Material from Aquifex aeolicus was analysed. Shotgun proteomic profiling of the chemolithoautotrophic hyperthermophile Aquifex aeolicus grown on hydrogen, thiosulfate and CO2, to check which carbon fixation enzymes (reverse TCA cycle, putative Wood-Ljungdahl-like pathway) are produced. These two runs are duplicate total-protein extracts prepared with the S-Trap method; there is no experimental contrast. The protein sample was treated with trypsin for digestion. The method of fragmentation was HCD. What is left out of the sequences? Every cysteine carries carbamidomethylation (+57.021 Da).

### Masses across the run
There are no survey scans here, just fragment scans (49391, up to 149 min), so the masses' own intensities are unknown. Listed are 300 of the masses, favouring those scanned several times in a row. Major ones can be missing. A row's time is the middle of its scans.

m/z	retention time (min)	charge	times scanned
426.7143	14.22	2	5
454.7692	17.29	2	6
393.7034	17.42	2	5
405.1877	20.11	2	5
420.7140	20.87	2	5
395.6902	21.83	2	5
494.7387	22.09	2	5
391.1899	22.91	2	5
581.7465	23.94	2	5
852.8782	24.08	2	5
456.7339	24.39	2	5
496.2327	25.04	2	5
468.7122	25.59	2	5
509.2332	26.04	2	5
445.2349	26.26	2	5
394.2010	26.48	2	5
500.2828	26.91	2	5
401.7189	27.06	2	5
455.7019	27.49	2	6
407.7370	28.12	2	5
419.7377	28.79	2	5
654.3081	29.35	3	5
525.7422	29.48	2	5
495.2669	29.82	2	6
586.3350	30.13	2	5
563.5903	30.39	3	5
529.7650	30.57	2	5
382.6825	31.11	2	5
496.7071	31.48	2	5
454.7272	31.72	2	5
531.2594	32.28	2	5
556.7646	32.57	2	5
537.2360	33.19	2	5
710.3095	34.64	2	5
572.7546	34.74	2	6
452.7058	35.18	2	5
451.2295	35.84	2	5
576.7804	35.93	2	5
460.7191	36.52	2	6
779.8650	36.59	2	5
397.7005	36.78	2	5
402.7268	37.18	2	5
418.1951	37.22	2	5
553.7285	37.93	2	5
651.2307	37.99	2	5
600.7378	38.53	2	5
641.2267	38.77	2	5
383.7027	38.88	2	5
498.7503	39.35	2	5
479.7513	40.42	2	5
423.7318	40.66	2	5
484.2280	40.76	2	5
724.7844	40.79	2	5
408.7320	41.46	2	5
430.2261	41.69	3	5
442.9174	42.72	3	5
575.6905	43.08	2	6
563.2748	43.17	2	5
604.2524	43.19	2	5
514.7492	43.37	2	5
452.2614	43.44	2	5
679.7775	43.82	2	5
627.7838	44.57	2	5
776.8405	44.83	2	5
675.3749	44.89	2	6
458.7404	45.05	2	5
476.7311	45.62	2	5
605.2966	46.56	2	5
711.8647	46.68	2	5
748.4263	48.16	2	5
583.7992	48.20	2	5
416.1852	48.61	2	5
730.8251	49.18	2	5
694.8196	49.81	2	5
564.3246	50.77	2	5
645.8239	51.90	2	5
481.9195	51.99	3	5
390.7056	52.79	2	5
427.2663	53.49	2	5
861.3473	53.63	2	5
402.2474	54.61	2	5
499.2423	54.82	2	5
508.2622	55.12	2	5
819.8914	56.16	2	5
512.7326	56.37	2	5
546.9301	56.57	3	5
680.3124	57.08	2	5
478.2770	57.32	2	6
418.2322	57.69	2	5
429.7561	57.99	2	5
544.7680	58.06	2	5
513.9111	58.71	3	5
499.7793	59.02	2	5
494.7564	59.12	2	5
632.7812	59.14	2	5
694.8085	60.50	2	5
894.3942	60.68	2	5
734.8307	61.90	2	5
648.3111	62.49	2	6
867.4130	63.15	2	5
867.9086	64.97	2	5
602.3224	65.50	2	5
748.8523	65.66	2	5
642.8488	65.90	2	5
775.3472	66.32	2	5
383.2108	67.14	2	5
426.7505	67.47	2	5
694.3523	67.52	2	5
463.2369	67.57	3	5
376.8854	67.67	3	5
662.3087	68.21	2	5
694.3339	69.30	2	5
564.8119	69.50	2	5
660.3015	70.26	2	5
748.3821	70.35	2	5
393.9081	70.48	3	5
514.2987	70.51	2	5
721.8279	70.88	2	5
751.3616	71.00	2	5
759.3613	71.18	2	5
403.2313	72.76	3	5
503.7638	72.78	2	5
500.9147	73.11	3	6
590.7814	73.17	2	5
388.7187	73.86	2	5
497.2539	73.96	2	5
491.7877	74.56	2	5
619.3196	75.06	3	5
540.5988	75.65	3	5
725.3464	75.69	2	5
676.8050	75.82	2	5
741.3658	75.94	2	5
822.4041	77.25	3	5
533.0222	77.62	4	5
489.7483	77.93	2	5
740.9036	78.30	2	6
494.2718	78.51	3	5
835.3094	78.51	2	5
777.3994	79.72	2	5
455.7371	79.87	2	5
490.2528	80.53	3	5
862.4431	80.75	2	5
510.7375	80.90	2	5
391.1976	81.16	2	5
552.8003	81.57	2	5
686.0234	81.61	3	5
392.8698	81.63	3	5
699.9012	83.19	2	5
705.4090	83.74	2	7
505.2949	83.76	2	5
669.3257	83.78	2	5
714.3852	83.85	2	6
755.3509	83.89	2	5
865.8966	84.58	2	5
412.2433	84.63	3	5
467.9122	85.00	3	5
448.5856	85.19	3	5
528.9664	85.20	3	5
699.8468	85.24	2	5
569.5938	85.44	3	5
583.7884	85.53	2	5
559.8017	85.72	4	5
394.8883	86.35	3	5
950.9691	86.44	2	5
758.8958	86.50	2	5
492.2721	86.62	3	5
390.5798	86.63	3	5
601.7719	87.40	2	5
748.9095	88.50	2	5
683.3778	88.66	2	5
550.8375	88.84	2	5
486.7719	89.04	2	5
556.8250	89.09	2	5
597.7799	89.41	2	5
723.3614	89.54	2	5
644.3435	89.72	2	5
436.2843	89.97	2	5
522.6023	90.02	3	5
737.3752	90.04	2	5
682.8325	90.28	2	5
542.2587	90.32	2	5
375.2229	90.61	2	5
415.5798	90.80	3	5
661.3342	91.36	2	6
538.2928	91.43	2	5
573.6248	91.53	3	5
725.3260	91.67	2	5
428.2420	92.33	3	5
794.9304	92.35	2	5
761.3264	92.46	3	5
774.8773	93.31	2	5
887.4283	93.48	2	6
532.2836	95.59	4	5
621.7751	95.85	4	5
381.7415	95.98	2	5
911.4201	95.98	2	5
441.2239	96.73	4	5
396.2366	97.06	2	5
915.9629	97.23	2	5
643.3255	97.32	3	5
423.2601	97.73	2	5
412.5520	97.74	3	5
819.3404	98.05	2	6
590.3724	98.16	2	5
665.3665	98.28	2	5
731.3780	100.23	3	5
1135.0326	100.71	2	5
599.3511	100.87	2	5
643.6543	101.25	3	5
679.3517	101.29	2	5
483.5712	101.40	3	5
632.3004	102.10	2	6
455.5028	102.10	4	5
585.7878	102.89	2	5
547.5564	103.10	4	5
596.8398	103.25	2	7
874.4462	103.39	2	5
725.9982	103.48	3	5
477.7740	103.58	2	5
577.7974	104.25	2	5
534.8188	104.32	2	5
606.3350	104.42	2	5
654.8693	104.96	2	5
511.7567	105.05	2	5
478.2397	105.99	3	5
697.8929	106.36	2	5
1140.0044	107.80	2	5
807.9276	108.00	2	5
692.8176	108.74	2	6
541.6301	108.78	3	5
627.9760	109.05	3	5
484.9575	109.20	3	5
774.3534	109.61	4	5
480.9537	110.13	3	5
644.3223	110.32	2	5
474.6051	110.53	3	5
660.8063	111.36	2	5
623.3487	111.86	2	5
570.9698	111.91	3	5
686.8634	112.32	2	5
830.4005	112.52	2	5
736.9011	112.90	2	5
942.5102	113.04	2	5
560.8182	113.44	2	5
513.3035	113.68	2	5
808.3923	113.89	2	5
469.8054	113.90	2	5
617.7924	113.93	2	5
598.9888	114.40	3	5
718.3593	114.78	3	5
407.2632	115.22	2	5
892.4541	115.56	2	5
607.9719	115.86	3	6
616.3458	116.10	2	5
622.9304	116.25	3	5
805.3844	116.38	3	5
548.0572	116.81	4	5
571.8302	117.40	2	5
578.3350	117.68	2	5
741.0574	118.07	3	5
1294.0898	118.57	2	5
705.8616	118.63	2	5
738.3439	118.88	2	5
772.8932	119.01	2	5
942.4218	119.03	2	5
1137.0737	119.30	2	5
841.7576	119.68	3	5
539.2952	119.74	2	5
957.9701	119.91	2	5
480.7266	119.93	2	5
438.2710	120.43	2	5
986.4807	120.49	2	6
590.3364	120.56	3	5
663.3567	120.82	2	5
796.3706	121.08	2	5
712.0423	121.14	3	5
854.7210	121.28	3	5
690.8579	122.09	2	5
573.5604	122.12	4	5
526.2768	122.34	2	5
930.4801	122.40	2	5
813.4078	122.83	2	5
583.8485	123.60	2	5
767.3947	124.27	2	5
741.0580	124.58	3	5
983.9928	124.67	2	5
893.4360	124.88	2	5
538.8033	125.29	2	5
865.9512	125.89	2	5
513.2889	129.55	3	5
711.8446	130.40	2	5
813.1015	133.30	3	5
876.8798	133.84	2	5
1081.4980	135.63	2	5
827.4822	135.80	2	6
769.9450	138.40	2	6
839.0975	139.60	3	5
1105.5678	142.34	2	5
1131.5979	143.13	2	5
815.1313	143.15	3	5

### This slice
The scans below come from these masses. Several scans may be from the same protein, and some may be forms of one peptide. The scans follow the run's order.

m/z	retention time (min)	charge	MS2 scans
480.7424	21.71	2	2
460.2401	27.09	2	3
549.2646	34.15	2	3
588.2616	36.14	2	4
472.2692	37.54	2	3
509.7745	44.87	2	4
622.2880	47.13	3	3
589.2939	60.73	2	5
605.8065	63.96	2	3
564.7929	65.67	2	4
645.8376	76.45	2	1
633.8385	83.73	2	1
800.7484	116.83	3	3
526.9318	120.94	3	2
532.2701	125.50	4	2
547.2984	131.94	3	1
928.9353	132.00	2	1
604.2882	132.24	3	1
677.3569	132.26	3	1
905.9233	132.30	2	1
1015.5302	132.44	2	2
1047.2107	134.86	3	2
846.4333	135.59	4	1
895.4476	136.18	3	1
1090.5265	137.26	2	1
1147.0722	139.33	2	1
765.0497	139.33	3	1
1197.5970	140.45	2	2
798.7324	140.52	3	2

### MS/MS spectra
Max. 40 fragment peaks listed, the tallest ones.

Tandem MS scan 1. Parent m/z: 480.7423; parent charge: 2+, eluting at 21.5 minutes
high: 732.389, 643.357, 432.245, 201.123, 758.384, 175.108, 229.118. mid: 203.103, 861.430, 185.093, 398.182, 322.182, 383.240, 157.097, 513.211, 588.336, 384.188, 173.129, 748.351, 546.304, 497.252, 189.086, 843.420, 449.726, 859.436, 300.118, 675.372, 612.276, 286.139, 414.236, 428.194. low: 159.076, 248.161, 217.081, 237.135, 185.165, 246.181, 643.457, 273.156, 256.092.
Matched peaks: 246.18: y2 +VK, 383.24: y3 +H, 546.30: y4 +Y, 643.36: y5 +P, 322.18: y5^2, 758.38: y6 +D, 859.44: y7 +T, 203.10: b2 +TT, 185.09: b2-H2O, 300.12: b3-H2O, 175.11: a2, 398.18: internal PYH, 497.25: internal PYHV, 513.21: internal DPYH
Peptide call: TTDPYHVK - very strong, 99%
Source protein: Methionine--tRNA ligase (metG, O67298)
Likely interfering peptide: VEGSGVPSTK/2 at m/z 480.75, with 229.12: b2, 248.16: y2, 286.14: b3, 432.25: y4, 588.34: y6, 675.37: y7, 732.39: y8, 861.43: y9

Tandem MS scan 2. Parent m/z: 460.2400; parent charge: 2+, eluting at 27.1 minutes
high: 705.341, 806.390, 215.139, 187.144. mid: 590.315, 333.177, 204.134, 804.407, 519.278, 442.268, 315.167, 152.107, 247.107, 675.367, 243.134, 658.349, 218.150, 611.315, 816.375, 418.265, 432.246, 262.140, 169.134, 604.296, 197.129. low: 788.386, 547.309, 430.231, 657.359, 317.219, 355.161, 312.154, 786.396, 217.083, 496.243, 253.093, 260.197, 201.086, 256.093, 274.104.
Matched peaks: 204.13: y2 +GK, 333.18: y3 +E, 432.25: y4 +V, 519.28: y5 +S, 590.32: y6 +A, 705.34: y7 +D, 806.39: y8 +T, 215.14: b2 +LT, 315.17: y3-H2O, 788.39: y8-H2O, 197.13: b2-H2O, 312.15: b3-H2O, 187.14: a2, 217.08: internal TD, 256.09: internal DAS-H2O, 274.10: internal DAS
Peptide call: LTDASVEGK - very strong, 99%
Source protein: DNA-directed RNA polymerase subunit beta' (rpoC, O67763)

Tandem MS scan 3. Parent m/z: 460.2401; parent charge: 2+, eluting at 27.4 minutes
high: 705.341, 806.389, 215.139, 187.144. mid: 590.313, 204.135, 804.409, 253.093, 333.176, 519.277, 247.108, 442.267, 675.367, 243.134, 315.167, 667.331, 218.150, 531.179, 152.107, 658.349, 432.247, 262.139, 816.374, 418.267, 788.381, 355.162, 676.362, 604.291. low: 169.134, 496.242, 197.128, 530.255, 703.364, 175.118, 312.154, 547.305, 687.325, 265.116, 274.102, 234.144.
The same precursor as scan 2 and at about the same time. The peaks in common include scan 2's b2, y2, y3, y4, y5, y6, y7 and y8.
Matched peaks: 204.14: y2 +GK, 333.18: y3 +E, 432.25: y4 +V, 519.28: y5 +S, 590.31: y6 +A, 705.34: y7 +D, 806.39: y8 +T, 215.14: b2 +LT, 315.17: y3-H2O, 687.33: y7-H2O, 788.38: y8-H2O, 197.13: b2-H2O, 312.15: b3-H2O, 187.14: a2, 274.10: internal DAS
Peptide call: LTDASVEGK - very strong, 99%
Source protein: DNA-directed RNA polymerase subunit beta' (rpoC, O67763)

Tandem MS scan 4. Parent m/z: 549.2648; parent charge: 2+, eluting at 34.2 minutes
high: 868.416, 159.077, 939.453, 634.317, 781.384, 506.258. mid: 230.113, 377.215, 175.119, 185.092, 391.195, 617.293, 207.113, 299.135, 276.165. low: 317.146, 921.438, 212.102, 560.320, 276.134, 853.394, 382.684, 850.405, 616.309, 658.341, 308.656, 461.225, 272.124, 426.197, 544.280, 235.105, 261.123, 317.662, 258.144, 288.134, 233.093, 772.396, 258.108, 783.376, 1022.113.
Matched peaks: 175.12: y1 +R, 276.17: y2 +T, 377.22: y3 +T, 506.26: y4 +E, 634.32: y5 +Q, 317.66: y5^2, 781.38: y6 +F, 391.20: y6^2, 868.42: y7 +S, 939.45: y8 +A, 159.08: b2 +SA, 230.11: b3 +A, 317.15: b4 +S, 616.31: y5-H2O, 617.29: y5-NH3, 308.66: y5-H2O^2, 382.68: y6-NH3^2, 850.41: y7-H2O, 426.20: y7-NH3^2, 921.44: y8-H2O, 461.23: y8-H2O^2, 212.10: b3-H2O, 299.14: b4-H2O, 258.11: internal QE, 276.13: internal FQ
Peptide call: SAASFQETTR - very strong, 99%
Source protein: DNA-directed RNA polymerase subunit beta' (rpoC, O67763)

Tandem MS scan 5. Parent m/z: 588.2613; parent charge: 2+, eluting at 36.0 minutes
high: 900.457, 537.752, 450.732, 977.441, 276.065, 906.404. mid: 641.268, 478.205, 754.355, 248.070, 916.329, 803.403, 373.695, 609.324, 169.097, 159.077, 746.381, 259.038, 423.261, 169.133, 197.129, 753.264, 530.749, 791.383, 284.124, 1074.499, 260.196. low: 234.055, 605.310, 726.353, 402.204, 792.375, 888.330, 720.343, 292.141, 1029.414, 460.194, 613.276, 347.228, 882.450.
Matched peaks: nothing assigned
Peptide call: no reliable match
Several fragments fit a peptide of similar m/z: VPADADEETVK/2 at m/z 587.29, with 197.13: b2, 347.23: y3, 605.31: y5, 720.34: y6, 791.38: y7, 906.40: y8, 977.44: y9, 1074.50: y10

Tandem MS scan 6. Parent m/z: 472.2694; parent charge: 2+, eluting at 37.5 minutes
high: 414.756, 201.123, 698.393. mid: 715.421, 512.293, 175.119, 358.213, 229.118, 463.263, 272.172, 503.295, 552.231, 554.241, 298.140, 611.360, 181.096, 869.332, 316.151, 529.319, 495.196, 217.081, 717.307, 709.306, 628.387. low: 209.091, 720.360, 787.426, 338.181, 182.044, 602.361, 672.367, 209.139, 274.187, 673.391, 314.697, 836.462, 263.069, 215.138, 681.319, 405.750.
Matched peaks: 175.12: y1 +R, 272.17: y2 +P, 529.32: y4 +TR, 628.39: y5 +V, 314.70: y5^2, 715.42: y6 +S, 358.21: y6^2, 414.76: y7^2 +L, 229.12: b2 +DL, 316.15: b3 +S, 672.37: b6 +VTR, 512.29: y4-NH3, 611.36: y5-NH3, 698.39: y6-NH3, 405.75: y7-H2O^2, 298.14: b3-H2O, 201.12: a2, 463.26: parent-H2O^2
Peptide call: DLSVTRPR - very strong, 99%
Source protein: Methionine--tRNA ligase (metG, O67298)

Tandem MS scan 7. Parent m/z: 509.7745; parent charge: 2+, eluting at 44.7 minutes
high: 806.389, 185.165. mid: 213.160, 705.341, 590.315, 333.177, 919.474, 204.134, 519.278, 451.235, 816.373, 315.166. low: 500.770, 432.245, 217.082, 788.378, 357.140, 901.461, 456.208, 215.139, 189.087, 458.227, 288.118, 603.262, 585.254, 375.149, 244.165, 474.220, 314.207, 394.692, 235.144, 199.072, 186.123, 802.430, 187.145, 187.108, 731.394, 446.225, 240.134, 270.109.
Compared with scan 3, this peptide measures about 99.07 Da heavier. Shared peaks include scan 3's y2, y3, y4, y5, y6, y7 and y8. Moved by the same mass: that scan's b2 to 314.21 (b3 here).
Matched peaks: 204.13: y2 +GK, 333.18: y3 +E, 432.25: y4 +V, 519.28: y5 +S, 590.32: y6 +A, 705.34: y7 +D, 806.39: y8 +T, 919.47: y9 +L, 213.16: b2 +VL, 314.21: b3 +T, 186.12: y2-H2O, 187.11: y2-NH3, 315.17: y3-H2O, 788.38: y8-H2O, 394.69: y8-H2O^2, 901.46: y9-H2O, 451.24: y9-H2O^2, 185.17: a2, 500.77: parent-H2O^2, 187.15: internal LT-CO, 189.09: internal TD-CO, 199.07: internal TD-H2O, 215.14: internal LT, 217.08: internal TD, 270.11: internal TDA-H2O, 288.12: internal TDA, 375.15: internal TDAS
Peptide call: VLTDASVEGK - very strong, 99%
Source protein: DNA-directed RNA polymerase subunit beta' (rpoC, O67763)

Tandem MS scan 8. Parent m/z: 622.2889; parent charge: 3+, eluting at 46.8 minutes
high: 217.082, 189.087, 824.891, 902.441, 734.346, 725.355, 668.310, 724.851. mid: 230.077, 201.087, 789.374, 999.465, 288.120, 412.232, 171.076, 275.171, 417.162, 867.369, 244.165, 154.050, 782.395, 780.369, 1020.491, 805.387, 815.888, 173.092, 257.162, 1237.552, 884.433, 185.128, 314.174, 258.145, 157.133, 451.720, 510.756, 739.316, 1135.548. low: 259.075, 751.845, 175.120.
Matched peaks: 275.17: y2 +QK, 412.23: y3 +H, 782.40: y6 +CPI, 510.76: y8^2 +HT, 668.31: y11^2 +AED, 724.85: y12^2 +L, 789.37: y13^2 +E, 824.89: y14^2 +A, 217.08: b2 +SE, 288.12: b3 +A, 417.16: b4 +E, 257.16: y2-H2O, 258.15: y2-NH3, 780.37: y13-H2O^2, 815.89: y14-H2O^2, 189.09: a2, 157.13: internal LA-CO, 173.09: internal EA-CO, 185.13: internal LA, 201.09: internal EA, 314.17: internal AEL, 725.36: y12^2 M+1
Peptide call: SEAELAEDHTCPIHQK - very strong, 99%
Source protein: Methionine--tRNA ligase (metG, O67298)

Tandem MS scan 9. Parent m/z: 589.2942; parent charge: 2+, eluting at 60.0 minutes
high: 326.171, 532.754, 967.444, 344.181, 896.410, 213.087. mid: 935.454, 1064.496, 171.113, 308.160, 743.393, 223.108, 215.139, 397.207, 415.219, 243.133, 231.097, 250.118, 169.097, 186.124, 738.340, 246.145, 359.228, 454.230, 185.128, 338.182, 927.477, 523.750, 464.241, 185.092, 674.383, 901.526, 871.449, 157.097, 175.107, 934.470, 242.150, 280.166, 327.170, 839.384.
Matched peaks: 338.18: y2 +YR, 738.34: y6, 839.38: y7 +T, 896.41: y8 +G, 967.44: y9 +A, 1064.50: y10 +P, 532.75: y10^2, 523.75: y10-H2O^2
Peptide call: IPAGTGVDEYR - very strong, 99%
Source protein: DNA-directed RNA polymerase subunit beta' (rpoC, O67763)

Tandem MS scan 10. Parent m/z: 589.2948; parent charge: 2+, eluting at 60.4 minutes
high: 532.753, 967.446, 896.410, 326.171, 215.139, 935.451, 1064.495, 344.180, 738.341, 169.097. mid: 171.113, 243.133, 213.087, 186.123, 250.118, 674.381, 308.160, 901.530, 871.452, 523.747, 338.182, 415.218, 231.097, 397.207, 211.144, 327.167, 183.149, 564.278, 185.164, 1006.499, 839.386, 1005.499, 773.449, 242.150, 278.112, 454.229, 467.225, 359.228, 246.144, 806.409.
Same precursor as scan 9 and at about the same time. Shared peaks include scan 9's y2, y6, y7, y8, y9, y10 and y10^2.
Matched peaks: 338.18: y2 +YR, 467.23: y3 +E, 738.34: y6 +GVD, 839.39: y7 +T, 896.41: y8 +G, 967.45: y9 +A, 1064.50: y10 +P, 532.75: y10^2, 211.14: b2 +IP, 523.75: y10-H2O^2, 183.15: a2, 327.17: internal PAGT
Peptide call: IPAGTGVDEYR - very strong, 99%
Source protein: DNA-directed RNA polymerase subunit beta' (rpoC, O67763)

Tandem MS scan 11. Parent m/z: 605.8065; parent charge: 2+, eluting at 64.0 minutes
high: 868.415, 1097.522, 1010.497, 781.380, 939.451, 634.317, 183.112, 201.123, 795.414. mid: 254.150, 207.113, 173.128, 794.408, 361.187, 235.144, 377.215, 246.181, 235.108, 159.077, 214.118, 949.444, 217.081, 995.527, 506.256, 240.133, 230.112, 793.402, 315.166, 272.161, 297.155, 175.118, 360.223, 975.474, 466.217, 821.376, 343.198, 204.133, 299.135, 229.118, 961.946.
Compared with scan 4, this peptide measures about 113.08 Da heavier. The peaks in common include scan 4's y1, y3, y4, y5, y6, y7 and y8. Shifted by that mass: scan 4's b2 to 272.16 (b3 here), b3 to 343.20 (b4 here).
Matched peaks: 175.12: y1 +R, 377.22: y3 +TT, 506.26: y4 +E, 634.32: y5 +Q, 781.38: y6 +F, 868.42: y7 +S, 939.45: y8 +A, 1010.50: y9 +A, 1097.52: y10 +S, 201.12: b2 +IS, 272.16: b3 +A, 343.20: b4 +A, 183.11: b2-H2O, 254.15: b3-H2O, 173.13: a2, 159.08: internal SA, 207.11: internal SF-CO, 230.11: internal SAA, 235.11: internal SF
Peptide call: ISAASFQETTR - very strong, 99%
Source protein: DNA-directed RNA polymerase subunit beta' (rpoC, O67763)

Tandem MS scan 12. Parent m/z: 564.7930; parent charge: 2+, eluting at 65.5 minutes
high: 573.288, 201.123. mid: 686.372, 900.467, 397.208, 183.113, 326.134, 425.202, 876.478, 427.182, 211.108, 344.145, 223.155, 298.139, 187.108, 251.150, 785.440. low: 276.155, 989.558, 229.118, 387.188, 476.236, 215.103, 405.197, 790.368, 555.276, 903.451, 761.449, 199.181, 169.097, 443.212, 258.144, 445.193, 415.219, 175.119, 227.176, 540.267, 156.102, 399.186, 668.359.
Matched peaks: 276.16: y2 +EK, 405.20: y3 +E, 476.24: y4 +A, 573.29: y5 +P, 686.37: y6 +I, 785.44: y7 +V, 900.47: y8 +D, 229.12: b2 +EV, 344.15: b3 +D, 443.21: b4 +V, 258.14: y2-H2O, 387.19: y3-H2O, 555.28: y5-H2O, 668.36: y6-H2O, 211.11: b2-H2O, 326.13: b3-H2O, 425.20: b4-H2O, 201.12: a2, 415.22: a4, 169.10: internal PA, 187.11: internal VD-CO, 215.10: internal VD, 298.14: internal PAE, 427.18: internal PAEE
Peptide call: EVDVIPAEEK - very strong, 99%
Source protein: DNA-directed RNA polymerase subunit beta' (rpoC, O67763)

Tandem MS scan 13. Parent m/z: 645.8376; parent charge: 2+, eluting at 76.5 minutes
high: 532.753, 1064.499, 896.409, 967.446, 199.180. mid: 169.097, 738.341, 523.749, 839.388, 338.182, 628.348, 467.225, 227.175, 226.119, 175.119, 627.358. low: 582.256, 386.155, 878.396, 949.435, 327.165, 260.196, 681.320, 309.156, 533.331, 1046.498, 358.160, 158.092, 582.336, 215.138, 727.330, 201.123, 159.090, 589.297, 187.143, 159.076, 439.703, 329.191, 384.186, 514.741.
Against scan 10, the neutral mass is about 113.09 Da heavier. Shared peaks include that scan's y2, y3, y6, y7, y8, y9, y10 and y10^2.
Matched peaks: 175.12: y1 +R, 338.18: y2 +Y, 467.23: y3 +E, 582.26: y4 +D, 681.32: y5 +V, 738.34: y6 +G, 839.39: y7 +T, 896.41: y8 +G, 967.45: y9 +A, 1064.50: y10 +P, 532.75: y10^2, 589.30: y11^2 +I, 227.18: b2 +II, 158.09: y1-NH3, 878.40: y8-H2O, 439.70: y8-H2O^2, 949.44: y9-H2O, 1046.50: y10-H2O, 523.75: y10-H2O^2, 199.18: a2, 159.08: internal GT, 169.10: internal PA, 226.12: internal PAG, 327.17: internal PAGT, 384.19: internal PAGTG
Peptide call: IIPAGTGVDEYR - very strong, 99%
Source protein: DNA-directed RNA polymerase subunit beta' (rpoC, O67763)

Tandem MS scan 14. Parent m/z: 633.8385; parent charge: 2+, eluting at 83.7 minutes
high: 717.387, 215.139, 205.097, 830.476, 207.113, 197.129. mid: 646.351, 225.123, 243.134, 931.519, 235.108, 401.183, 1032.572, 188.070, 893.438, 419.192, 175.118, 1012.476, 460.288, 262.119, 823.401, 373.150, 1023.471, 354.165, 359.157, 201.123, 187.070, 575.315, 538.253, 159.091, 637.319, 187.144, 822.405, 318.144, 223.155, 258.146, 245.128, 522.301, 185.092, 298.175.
Matched peaks: 175.12: y1 +R, 460.29: y4 +TIA, 575.32: y5 +D, 646.35: y6 +A, 717.39: y7 +A, 830.48: y8 +I, 931.52: y9 +T, 1032.57: y10 +T, 235.11: b2 +AY, 318.14: b3-H2O, 419.19: b4-H2O, 207.11: a2, 187.07: internal AD, 187.14: internal TI-CO, 197.13: internal TI-H2O, 215.14: internal TI, 359.16: internal AADT
Peptide call: AYTTIAADTIAR - very strong, 99%
Source protein: Methionine--tRNA ligase (metG, O67298)

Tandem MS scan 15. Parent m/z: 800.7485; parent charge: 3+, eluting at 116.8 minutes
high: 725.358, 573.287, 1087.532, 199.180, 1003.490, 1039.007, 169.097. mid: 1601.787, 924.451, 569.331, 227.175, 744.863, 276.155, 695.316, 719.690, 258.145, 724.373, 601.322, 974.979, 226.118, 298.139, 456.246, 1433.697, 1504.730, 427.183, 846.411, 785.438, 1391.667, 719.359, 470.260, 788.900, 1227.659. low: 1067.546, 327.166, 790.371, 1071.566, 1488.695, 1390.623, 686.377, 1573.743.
Compared with scan 12, the neutral mass is about 1271.65 Da heavier. Recurring here: that scan's y2, y5, y6 and y7.
Matched peaks: 276.16: y2 +EK, 573.29: y5 +PAE, 686.38: y6 +I, 785.44: y7 +V, 724.37: y12^2, 788.90: y13^2 +E, 846.41: y14^2 +D, 924.45: y16^2 +GV, 974.98: y17^2 +T, 1003.49: y18^2 +G, 1039.01: y19^2 +A, 1087.53: y20^2 +P, 725.36: y20^3, 227.18: b2 +II, 258.15: y2-H2O, 199.18: a2, 169.10: internal PA, 226.12: internal PAG, 298.14: internal PAE, 327.17: internal PAGT, 427.18: internal PAEE
Peptide call: IIPAGTGVDEYREVDVIPAEEK - very strong, 99%
Source protein: DNA-directed RNA polymerase subunit beta' (rpoC, O67763)

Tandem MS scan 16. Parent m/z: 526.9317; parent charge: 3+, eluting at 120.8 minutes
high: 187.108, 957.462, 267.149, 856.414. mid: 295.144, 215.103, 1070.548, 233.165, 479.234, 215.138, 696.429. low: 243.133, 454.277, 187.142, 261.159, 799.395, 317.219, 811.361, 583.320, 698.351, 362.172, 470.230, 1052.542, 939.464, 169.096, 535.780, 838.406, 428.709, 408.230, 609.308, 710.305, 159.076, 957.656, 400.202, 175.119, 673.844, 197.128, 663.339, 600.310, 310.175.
Matched peaks: 317.22: y3 +GLK, 454.28: y4 +H, 583.32: y5 +E, 698.35: y6 +D, 799.40: y7 +T, 400.20: y7^2, 856.41: y8 +G, 428.71: y8^2, 957.46: y9 +T, 479.23: y9^2, 1070.55: y10 +L, 535.78: y10^2, 609.31: y11^2 +F, 215.10: b2 +DV, 362.17: b3 +F, 838.41: y8-H2O, 939.46: y9-H2O, 470.23: y9-H2O^2, 1052.54: y10-H2O, 600.31: y11-H2O^2, 673.84: y12-H2O^2, 187.11: a2, 159.08: internal TG, 187.14: internal LT-CO, 197.13: internal LT-H2O, 215.14: internal LT, 233.17: internal FL-CO, 261.16: internal FL, 267.15: internal FF-CO, 295.14: internal FF, 408.23: internal FFL
Peptide call: DVFFLTGTDEHGLK - very strong, 99%
Source protein: Methionine--tRNA ligase (metG, O67298)

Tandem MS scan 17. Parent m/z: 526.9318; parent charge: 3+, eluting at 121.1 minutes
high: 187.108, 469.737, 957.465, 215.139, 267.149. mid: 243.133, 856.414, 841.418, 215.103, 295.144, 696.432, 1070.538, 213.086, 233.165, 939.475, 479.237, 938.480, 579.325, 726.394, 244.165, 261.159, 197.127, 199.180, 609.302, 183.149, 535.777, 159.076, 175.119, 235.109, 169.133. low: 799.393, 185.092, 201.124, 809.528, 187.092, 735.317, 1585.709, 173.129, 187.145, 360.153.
The same precursor as scan 16 and at about the same time. The peaks in common include that scan's b2, y7, y8, y9, y9^2, y10, y10^2 and y11^2.
Matched peaks: 799.39: y7, 856.41: y8 +G, 957.47: y9 +T, 479.24: y9^2, 1070.54: y10 +L, 535.78: y10^2, 609.30: y11^2 +F, 215.10: b2 +DV, 187.11: a2
Peptide call: DVFFLTGTDEHGLK - strong, 90%
Source protein: Methionine--tRNA ligase (metG, O67298)

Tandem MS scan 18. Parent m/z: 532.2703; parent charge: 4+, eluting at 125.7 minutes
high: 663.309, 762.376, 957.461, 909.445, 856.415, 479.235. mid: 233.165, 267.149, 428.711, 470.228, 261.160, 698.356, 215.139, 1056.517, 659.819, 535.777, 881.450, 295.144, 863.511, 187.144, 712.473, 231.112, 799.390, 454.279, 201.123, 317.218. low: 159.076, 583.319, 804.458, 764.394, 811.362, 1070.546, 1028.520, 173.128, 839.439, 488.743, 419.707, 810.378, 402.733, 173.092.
Relative to scan 17, this peptide measures about 547.28 Da heavier. The peaks in common include scan 17's y7, y8, y9, y9^2, y10 and y10^2. Moved by the same mass: scan 17's b2 to 762.38 (b6 here).
Matched peaks: 317.22: y3 +GLK, 454.28: y4 +H, 583.32: y5 +E, 799.39: y7 +TD, 856.42: y8 +G, 428.71: y8^2, 957.46: y9 +T, 479.24: y9^2, 1070.55: y10 +L, 535.78: y10^2, 663.31: b5, 762.38: b6 +V, 909.45: b7 +F, 1056.52: b8 +F, 419.71: y8-H2O^2, 470.23: y9-H2O^2, 881.45: a7, 1028.52: a8, 159.08: internal TG, 187.14: internal LT-CO, 215.14: internal LT, 233.17: internal FL-CO, 261.16: internal FL, 267.15: internal FF-CO, 295.14: internal FF
Peptide call: LRDYDVFFLTGTDEHGLK - very strong, 99%
Source protein: Methionine--tRNA ligase (metG, O67298)

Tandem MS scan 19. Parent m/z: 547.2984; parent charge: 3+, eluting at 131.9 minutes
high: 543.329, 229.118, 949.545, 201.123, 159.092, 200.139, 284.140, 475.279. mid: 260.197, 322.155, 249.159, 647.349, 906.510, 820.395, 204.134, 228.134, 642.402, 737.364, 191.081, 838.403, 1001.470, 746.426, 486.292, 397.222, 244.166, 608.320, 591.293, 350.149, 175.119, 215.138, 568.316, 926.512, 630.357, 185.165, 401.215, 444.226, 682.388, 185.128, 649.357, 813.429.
Matched peaks: 204.13: y2 +GK, 949.55: y9, 475.28: y9^2, 568.32: y10^2 +W, 229.12: b2 +VE, 201.12: a2, 647.35: internal PADLHL, 159.09: imm. W
Peptide call: VEIYWPADLHLVGK - strong, 90%
Source protein: Methionine--tRNA ligase (metG, O67298)
Likely interfering peptide: KGFQFETYVPWIK/3 at m/z 548.29, with 260.20: y2, 543.33: y4, 608.32: b5, 737.36: b6, 838.40: b7, 906.51: y7, 1001.47: b8

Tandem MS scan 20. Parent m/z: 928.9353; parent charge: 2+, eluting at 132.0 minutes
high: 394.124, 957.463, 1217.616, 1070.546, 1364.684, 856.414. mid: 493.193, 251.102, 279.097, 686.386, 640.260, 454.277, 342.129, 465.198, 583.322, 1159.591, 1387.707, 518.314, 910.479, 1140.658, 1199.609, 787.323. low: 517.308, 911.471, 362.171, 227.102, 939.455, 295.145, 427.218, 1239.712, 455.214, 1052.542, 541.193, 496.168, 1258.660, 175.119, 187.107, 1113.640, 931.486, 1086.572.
Against scan 18, this peptide measures about 269.20 Da lighter. Recurring here: that scan's y4, y5, y8, y9 and y10. Shifted by that mass: that scan's b7 to 640.26 (b5 here), b8 to 787.32 (b6 here).
Matched peaks: 454.28: y4, 583.32: y5 +E, 856.41: y8 +GTD, 957.46: y9 +T, 1070.55: y10 +L, 1217.62: y11 +F, 1364.68: y12 +F, 279.10: b2 +DY, 394.12: b3 +D, 493.19: b4 +V, 640.26: b5 +F, 787.32: b6 +F, 939.46: y9-H2O, 1052.54: y10-H2O, 1199.61: y11-H2O, 251.10: a2, 465.20: a4, 295.15: internal FF, 362.17: internal DVF
Peptide call: DYDVFFLTGTDEHGLK - very strong, 99%
Source protein: Methionine--tRNA ligase (metG, O67298)

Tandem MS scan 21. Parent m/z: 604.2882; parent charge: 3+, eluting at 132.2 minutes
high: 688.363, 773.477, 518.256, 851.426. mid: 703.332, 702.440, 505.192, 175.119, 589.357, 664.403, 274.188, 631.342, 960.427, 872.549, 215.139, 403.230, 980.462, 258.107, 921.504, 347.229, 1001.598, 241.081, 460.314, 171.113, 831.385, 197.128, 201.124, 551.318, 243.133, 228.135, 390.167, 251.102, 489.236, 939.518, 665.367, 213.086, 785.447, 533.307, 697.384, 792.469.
Matched peaks: 175.12: y1 +R, 274.19: y2 +V, 403.23: y3 +E, 518.26: y4 +D, 631.34: y5 +L, 688.36: y6 +G, 851.43: y7 +Y, 980.46: y8 +E, 213.09: b2 +DP, 505.19: b4 +YE, 703.33: b6 +VV, 831.39: b7 +Q, 960.43: b8 +E, 171.11: internal GL, 228.14: internal VQ, 258.11: internal QE, 390.17: internal PYE, 489.24: internal PYEV
Peptide call: DPYEVVQEYGLDEVR - very strong, 99%
Source protein: Methionine--tRNA ligase (metG, O67298)

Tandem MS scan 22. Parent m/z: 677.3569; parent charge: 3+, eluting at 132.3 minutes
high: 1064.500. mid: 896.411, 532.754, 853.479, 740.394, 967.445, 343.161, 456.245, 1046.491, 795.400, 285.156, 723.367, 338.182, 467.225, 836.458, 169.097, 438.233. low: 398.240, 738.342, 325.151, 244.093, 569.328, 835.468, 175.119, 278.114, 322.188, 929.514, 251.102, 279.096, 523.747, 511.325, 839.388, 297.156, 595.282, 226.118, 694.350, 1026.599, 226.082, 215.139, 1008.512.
Relative to scan 13, this peptide measures about 739.39 Da heavier. Recurring here: scan 13's y2, y3, y6, y7, y8, y9, y10 and y10^2.
Matched peaks: 175.12: y1 +R, 338.18: y2 +Y, 467.23: y3 +E, 738.34: y6 +GVD, 839.39: y7 +T, 896.41: y8 +G, 967.45: y9 +A, 1064.50: y10 +P, 532.75: y10^2, 244.09: b2 +EN, 343.16: b3 +V, 456.25: b4 +I, 569.33: b5 +I, 740.39: b7 +GN, 853.48: b8 +I, 1046.49: y10-H2O, 523.75: y10-H2O^2, 694.35: y13-NH3^2, 226.08: b2-H2O, 325.15: b3-H2O, 438.23: b4-H2O, 723.37: b7-NH3, 835.47: b8-H2O, 836.46: b8-NH3, 169.10: internal PA, 226.12: internal PAG, 285.16: internal IGN, 398.24: internal IIGN
Peptide call: ENVIIGNIIPAGTGVDEYR - very strong, 99%
Source protein: DNA-directed RNA polymerase subunit beta' (rpoC, O67763)

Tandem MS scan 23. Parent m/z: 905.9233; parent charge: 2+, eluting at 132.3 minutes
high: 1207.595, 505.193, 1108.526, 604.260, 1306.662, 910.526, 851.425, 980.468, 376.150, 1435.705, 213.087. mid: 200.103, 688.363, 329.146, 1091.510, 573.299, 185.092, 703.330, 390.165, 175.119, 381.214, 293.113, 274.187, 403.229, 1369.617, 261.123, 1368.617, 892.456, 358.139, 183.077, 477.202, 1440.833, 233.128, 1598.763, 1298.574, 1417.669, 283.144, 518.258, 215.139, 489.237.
The same neutral mass as scan 21, at another charge and at about the same time. Recurring here: scan 21's b6, y1, y2, y3, y4, y6, y7 and y8.
Matched peaks: 175.12: y1 +R, 274.19: y2 +V, 403.23: y3 +E, 518.26: y4 +D, 688.36: y6 +GL, 851.43: y7 +Y, 980.47: y8 +E, 1108.53: y9 +Q, 1207.60: y10 +V, 1306.66: y11 +V, 1435.71: y12 +E, 1598.76: y13 +Y, 213.09: b2 +DP, 376.15: b3 +Y, 505.19: b4 +E, 604.26: b5 +V, 703.33: b6 +V, 1091.51: y9-NH3, 358.14: b3-H2O, 185.09: a2, 233.13: internal PY-CO, 261.12: internal PY, 293.11: internal YE, 390.17: internal PYE, 489.24: internal PYEV
Peptide call: DPYEVVQEYGLDEVR - strong, 90%
Source protein: Methionine--tRNA ligase (metG, O67298)

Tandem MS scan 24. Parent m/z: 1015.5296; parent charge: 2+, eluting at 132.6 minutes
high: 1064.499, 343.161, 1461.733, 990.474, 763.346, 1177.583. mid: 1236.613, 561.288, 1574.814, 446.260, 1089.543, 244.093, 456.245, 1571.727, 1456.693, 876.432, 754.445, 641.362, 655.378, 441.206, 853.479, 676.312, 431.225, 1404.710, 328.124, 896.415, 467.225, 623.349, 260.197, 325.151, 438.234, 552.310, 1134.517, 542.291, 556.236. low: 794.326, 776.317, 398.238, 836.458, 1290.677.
Same neutral mass as scan 22, in a different charge state and at about the same time. Shared peaks include scan 22's b2, b3, b4, b8, y3, y8 and y10.
Matched peaks: 467.23: y3 +EYR, 896.42: y8, 1064.50: y10 +PA, 1177.58: y11 +I, 1290.68: y12 +I, 1404.71: y13 +N, 1461.73: y14 +G, 1574.81: y15 +I, 244.09: b2 +EN, 343.16: b3 +V, 456.25: b4 +I, 853.48: b8, 325.15: b3-H2O, 438.23: b4-H2O, 836.46: b8-NH3, 398.24: internal IIGN
Peptide call: ENVIIGNIIPAGTGVDEYR - very strong, 99%
Source protein: DNA-directed RNA polymerase subunit beta' (rpoC, O67763)

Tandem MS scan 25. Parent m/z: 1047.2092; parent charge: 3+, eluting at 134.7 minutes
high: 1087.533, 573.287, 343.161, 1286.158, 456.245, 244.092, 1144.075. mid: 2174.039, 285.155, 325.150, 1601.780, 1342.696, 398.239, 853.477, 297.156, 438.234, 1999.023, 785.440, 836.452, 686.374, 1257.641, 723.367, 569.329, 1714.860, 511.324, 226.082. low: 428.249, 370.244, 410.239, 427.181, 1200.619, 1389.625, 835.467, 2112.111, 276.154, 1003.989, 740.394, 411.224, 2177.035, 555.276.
Relative to scan 15, this peptide measures about 739.38 Da heavier. Shared peaks include scan 15's y2, y5, y6, y7 and y20^2.
Matched peaks: 276.15: y2 +EK, 573.29: y5 +PAE, 686.37: y6 +I, 785.44: y7 +V, 1087.53: y20^2, 1144.08: y21^2 +I, 1200.62: y22^2 +I, 1257.64: y23^2 +N, 1286.16: y24^2 +G, 1342.70: y25^2 +I, 244.09: b2 +EN, 343.16: b3 +V, 456.25: b4 +I, 569.33: b5 +I, 740.39: b7 +GN, 853.48: b8 +I, 555.28: y5-H2O, 226.08: b2-H2O, 325.15: b3-H2O, 438.23: b4-H2O, 723.37: b7-NH3, 835.47: b8-H2O, 836.45: b8-NH3, 428.25: a4, 285.16: internal IGN, 398.24: internal IIGN, 411.22: internal IPAE, 427.18: internal PAEE
Peptide call: ENVIIGNIIPAGTGVDEYREVDVIPAEEK - strong, 90%
Source protein: DNA-directed RNA polymerase subunit beta' (rpoC, O67763)

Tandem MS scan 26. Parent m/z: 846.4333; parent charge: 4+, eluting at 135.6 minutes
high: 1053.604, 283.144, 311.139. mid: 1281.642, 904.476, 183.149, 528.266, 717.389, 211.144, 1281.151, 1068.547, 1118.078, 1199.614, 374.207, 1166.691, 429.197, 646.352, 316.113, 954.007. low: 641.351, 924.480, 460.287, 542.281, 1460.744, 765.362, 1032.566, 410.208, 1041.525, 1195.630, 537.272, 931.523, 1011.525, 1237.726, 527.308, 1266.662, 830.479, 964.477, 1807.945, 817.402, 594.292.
Compared with scan 14, this peptide measures about 2116.04 Da heavier. The peaks in common include that scan's y4, y6, y7, y8, y9 and y10.
Matched peaks: 460.29: y4, 646.35: y6 +AD, 717.39: y7 +A, 830.48: y8 +I, 931.52: y9 +T, 1032.57: y10 +T, 1195.63: y11 +Y, 1266.66: y12 +A, 1460.74: y14 +GH, 1807.95: y17 +PHL, 904.48: y17^2, 954.01: y18^2 +V, 1011.53: y19^2 +D, 1068.55: y20^2 +N, 1118.08: y21^2 +V, 1199.61: y22^2 +Y, 1281.15: y23^2 +Y, 924.48: y25^3 +PI, 311.14: b2 +FY, 410.21: b3 +V, 594.29: b5-H2O, 283.14: a2, 183.15: internal PI-CO, 211.14: internal PI, 374.21: internal PIY, 537.27: internal PIYY, 542.28: internal PHLGH, 1281.64: y23^2 M+1
Peptide call: FYVTTPIYYVNDVPHLGHAYTTIAADTIAR - very strong, 99%
Source protein: Methionine--tRNA ligase (metG, O67298)

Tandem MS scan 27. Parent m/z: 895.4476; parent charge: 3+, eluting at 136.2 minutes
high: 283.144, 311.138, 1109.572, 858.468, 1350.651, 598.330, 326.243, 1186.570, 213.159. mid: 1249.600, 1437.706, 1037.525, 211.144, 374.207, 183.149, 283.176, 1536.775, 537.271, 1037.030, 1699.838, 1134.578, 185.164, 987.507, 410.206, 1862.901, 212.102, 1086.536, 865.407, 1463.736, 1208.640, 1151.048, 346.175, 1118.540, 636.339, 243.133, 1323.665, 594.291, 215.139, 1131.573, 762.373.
Compared with scan 26, this peptide measures about 698.38 Da lighter. Shared peaks include scan 26's b2 and b3. Moved by the same mass: that scan's y14 to 762.37 (y7 here), y17 to 1109.57 (y10 here).
Matched peaks: 762.37: y7, 1109.57: y10 +PHL, 1208.64: y11 +V, 1323.67: y12 +D, 1437.71: y13 +N, 1536.78: y14 +V, 1699.84: y15 +Y, 1862.90: y16 +Y, 1037.03: y18^2 +PI, 311.14: b2 +FY, 410.21: b3 +V, 215.14: y2-H2O, 594.29: b5-H2O, 283.14: a2, 183.15: internal PI-CO, 211.14: internal PI, 374.21: internal PIY, 537.27: internal PIYY, 636.34: internal PIYYV, 1037.53: y18^2 M+1
Peptide call: FYVTTPIYYVNDVPHLGHAYTTI - very strong, 99%
Source protein: Methionine--tRNA ligase (metG, O67298)

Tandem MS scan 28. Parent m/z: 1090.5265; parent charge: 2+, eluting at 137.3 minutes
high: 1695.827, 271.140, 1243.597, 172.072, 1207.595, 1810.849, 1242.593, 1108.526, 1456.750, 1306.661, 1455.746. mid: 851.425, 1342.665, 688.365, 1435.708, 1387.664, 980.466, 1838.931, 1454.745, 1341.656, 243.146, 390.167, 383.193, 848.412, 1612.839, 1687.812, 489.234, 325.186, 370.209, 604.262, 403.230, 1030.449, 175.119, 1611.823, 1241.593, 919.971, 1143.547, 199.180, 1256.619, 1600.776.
Relative to scan 21, the neutral mass is about 369.20 Da heavier. Shared peaks include that scan's y1, y3, y6, y7 and y8.
Matched peaks: 175.12: y1 +R, 403.23: y3 +EV, 688.37: y6 +GLD, 851.43: y7 +Y, 980.47: y8 +E, 1108.53: y9 +Q, 1207.60: y10 +V, 1306.66: y11 +V, 1435.71: y12 +E, 1695.83: y14 +PY, 848.41: y14^2, 1810.85: y15 +D, 172.07: b2 +GN, 271.14: b3 +V, 370.21: b4 +V, 243.15: a3, 390.17: internal PYE, 489.23: internal PYEV
Peptide call: GNVVDPYEVVQEYGLDEVR - very strong, 99%
Source protein: Methionine--tRNA ligase (metG, O67298)

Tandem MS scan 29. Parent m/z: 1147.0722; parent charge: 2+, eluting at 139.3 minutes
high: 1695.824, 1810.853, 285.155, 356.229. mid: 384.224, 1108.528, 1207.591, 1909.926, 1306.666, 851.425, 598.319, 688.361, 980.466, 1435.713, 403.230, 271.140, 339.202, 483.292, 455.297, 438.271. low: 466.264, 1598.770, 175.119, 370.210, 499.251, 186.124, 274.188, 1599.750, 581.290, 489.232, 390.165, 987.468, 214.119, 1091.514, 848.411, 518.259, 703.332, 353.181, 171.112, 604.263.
Compared with scan 28, this peptide measures about 113.09 Da heavier. Recurring here: scan 28's y8, y9, y10, y11, y12, y14, y14^2 and y15. Shifted by that mass: that scan's b2 to 285.16 (b3 here), b3 to 384.22 (b4 here), b4 to 483.29 (b5 here).
Matched peaks: 175.12: y1 +R, 274.19: y2 +V, 403.23: y3 +E, 518.26: y4 +D, 688.36: y6 +GL, 851.43: y7 +Y, 980.47: y8 +E, 1108.53: y9 +Q, 1207.59: y10 +V, 1306.67: y11 +V, 1435.71: y12 +E, 1598.77: y13 +Y, 1695.82: y14 +P, 848.41: y14^2, 1810.85: y15 +D, 1909.93: y16 +V, 171.11: b2 +LG, 285.16: b3 +N, 384.22: b4 +V, 483.29: b5 +V, 598.32: b6 +D, 987.47: b9 +PYE, 466.26: b5-NH3, 581.29: b6-NH3, 356.23: a4, 455.30: a5, 186.12: internal NV-CO, 214.12: internal NV, 271.14: internal GNV, 370.21: internal GNVV, 390.17: internal PYE, 489.23: internal PYEV
Peptide call: LGNVVDPYEVVQEYGLDEVR - very strong, 99%
Source protein: Methionine--tRNA ligase (metG, O67298)

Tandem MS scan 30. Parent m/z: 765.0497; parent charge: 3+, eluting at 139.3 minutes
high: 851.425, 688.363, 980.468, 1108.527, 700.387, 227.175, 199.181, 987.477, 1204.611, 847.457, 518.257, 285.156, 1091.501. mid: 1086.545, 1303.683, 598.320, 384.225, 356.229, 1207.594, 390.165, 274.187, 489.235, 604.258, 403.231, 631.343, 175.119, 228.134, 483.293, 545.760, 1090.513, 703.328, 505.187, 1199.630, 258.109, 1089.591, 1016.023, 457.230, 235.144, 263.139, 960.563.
The same neutral mass as scan 29, in a different charge state and at about the same time. Recurring here: that scan's y2, y3, y4, y6, y7, y8, y9 and y10.
Matched peaks: 175.12: y1 +R, 274.19: y2 +V, 403.23: y3 +E, 518.26: y4 +D, 631.34: y5 +L, 688.36: y6 +G, 851.43: y7 +Y, 980.47: y8 +E, 1108.53: y9 +Q, 1207.59: y10 +V, 285.16: b3 +LGN, 384.23: b4 +V, 483.29: b5 +V, 598.32: b6 +D, 987.48: b9 +PYE, 1086.55: b10 +V, 1091.50: y9-NH3, 545.76: y9-H2O^2, 356.23: a4, 228.13: internal VQ, 258.11: internal QE, 390.17: internal PYE, 457.23: internal LDEV, 489.24: internal PYEV
Peptide call: LGNVVDPYEVVQEYGLDEVR - very strong, 99%
Source protein: Methionine--tRNA ligase (metG, O67298)

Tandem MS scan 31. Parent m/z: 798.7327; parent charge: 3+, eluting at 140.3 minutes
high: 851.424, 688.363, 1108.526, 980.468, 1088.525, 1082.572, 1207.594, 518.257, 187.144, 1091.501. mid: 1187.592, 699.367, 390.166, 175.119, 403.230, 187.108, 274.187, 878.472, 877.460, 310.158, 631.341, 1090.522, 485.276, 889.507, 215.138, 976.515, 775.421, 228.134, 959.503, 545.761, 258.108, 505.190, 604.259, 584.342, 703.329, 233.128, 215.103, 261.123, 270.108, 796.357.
Compared with scan 29, this peptide measures about 101.05 Da heavier. Recurring here: scan 29's y2, y3, y4, y6, y7, y8, y9 and y10. Shifted by that mass: that scan's b4 to 485.28 (b5 here), b5 to 584.34 (b6 here), b6 to 699.37 (b7 here), b9 to 1088.53 (b10 here).
Matched peaks: 175.12: y1 +R, 274.19: y2 +V, 403.23: y3 +E, 518.26: y4 +D, 631.34: y5 +L, 688.36: y6 +G, 851.42: y7 +Y, 980.47: y8 +E, 1108.53: y9 +Q, 1207.59: y10 +V, 1090.52: y19^2, 215.14: b2 +TL, 485.28: b5 +GNV, 584.34: b6 +V, 699.37: b7 +D, 1088.53: b10 +PYE, 1187.59: b11 +V, 1091.50: y9-NH3, 545.76: y9-H2O^2, 187.14: a2, 187.11: internal VD-CO, 215.10: internal VD, 228.13: internal VQ, 233.13: internal PY-CO, 258.11: internal QE, 261.12: internal PY, 390.17: internal PYE, 505.19: internal DPYE
Peptide call: TLGNVVDPYEVVQEYGLDEVR - very strong, 99%
Source protein: Methionine--tRNA ligase (metG, O67298)

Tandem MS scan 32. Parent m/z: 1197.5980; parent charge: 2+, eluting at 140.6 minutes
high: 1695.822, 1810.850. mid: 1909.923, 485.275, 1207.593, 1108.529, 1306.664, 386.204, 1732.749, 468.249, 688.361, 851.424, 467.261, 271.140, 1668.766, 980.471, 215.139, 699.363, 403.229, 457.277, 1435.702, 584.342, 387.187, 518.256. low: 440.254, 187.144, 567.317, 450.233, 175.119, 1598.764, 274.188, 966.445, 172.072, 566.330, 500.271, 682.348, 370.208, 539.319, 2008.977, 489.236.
The same neutral mass as scan 31, at another charge and at about the same time. Recurring here: that scan's y2, y3, y4, y6, y7, y8, y9 and y10.
Matched peaks: 175.12: y1 +R, 274.19: y2 +V, 403.23: y3 +E, 518.26: y4 +D, 688.36: y6 +GL, 851.42: y7 +Y, 980.47: y8 +E, 1108.53: y9 +Q, 1207.59: y10 +V, 1306.66: y11 +V, 1435.70: y12 +E, 1598.76: y13 +Y, 1695.82: y14 +P, 1810.85: y15 +D, 1909.92: y16 +V, 2008.98: y17 +V, 215.14: b2 +TL, 386.20: b4 +GN, 485.28: b5 +V, 584.34: b6 +V, 699.36: b7 +D, 467.26: b5-H2O, 468.25: b5-NH3, 566.33: b6-H2O, 567.32: b6-NH3, 682.35: b7-NH3, 187.14: a2, 457.28: a5, 172.07: internal GN, 271.14: internal GNV, 370.21: internal GNVV, 489.24: internal PYEV
Peptide call: TLGNVVDPYEVVQEYGLDEVR - very strong, 99%
Source protein: Methionine--tRNA ligase (metG, O67298)

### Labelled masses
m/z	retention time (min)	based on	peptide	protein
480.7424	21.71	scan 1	TTDPYHVK	metG
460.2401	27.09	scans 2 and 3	LTDASVEGK	rpoC
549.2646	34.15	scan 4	SAASFQETTR	rpoC
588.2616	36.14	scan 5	unlabelled	-
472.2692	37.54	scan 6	DLSVTRPR	metG
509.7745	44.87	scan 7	VLTDASVEGK	rpoC
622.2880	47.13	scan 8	SEAELAEDHTCPIHQK	metG
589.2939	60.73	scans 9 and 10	IPAGTGVDEYR	rpoC
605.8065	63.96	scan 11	ISAASFQETTR	rpoC
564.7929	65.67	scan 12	EVDVIPAEEK	rpoC
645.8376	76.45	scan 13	IIPAGTGVDEYR	rpoC
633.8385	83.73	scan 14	AYTTIAADTIAR	metG
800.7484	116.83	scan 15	IIPAGTGVDEYREVDVIPAEEK	rpoC
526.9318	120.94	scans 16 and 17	DVFFLTGTDEHGLK	metG
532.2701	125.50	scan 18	LRDYDVFFLTGTDEHGLK	metG
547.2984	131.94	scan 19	VEIYWPADLHLVGK	metG
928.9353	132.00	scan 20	DYDVFFLTGTDEHGLK	metG
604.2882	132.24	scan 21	DPYEVVQEYGLDEVR	metG
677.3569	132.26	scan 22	ENVIIGNIIPAGTGVDEYR	rpoC
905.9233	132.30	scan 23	DPYEVVQEYGLDEVR	metG
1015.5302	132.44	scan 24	ENVIIGNIIPAGTGVDEYR	rpoC
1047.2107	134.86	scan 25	ENVIIGNIIPAGTGVDEYREVDVIPAEEK	rpoC
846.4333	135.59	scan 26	FYVTTPIYYVNDVPHLGHAYTTIAADTIAR	metG
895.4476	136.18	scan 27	FYVTTPIYYVNDVPHLGHAYTTI	metG
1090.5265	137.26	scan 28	GNVVDPYEVVQEYGLDEVR	metG
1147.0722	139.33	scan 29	LGNVVDPYEVVQEYGLDEVR	metG
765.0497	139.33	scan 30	LGNVVDPYEVVQEYGLDEVR	metG
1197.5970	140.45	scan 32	TLGNVVDPYEVVQEYGLDEVR	metG
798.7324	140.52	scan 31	TLGNVVDPYEVVQEYGLDEVR	metG

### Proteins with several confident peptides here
- Scans 1, 6, 8, 14, 16, 17, 18, 19, 20, 21, 23, 26, 27, 28, 29, 30, 31 and 32: 14 peptides of Methionine--tRNA ligase (metG, O67298). These scans cover residues 7-36, 40-57, 97-104, 137-152, 203-210, 245-258 and 299-319 of its 497 residues.
- Scans 2, 3, 4, 7, 9, 10, 11, 12, 13, 15, 22, 24 and 25: 10 peptides of DNA-directed RNA polymerase subunit beta' (rpoC, O67763). These scans cover residues 1505-1525 and 1534-1562 of its 1574 residues.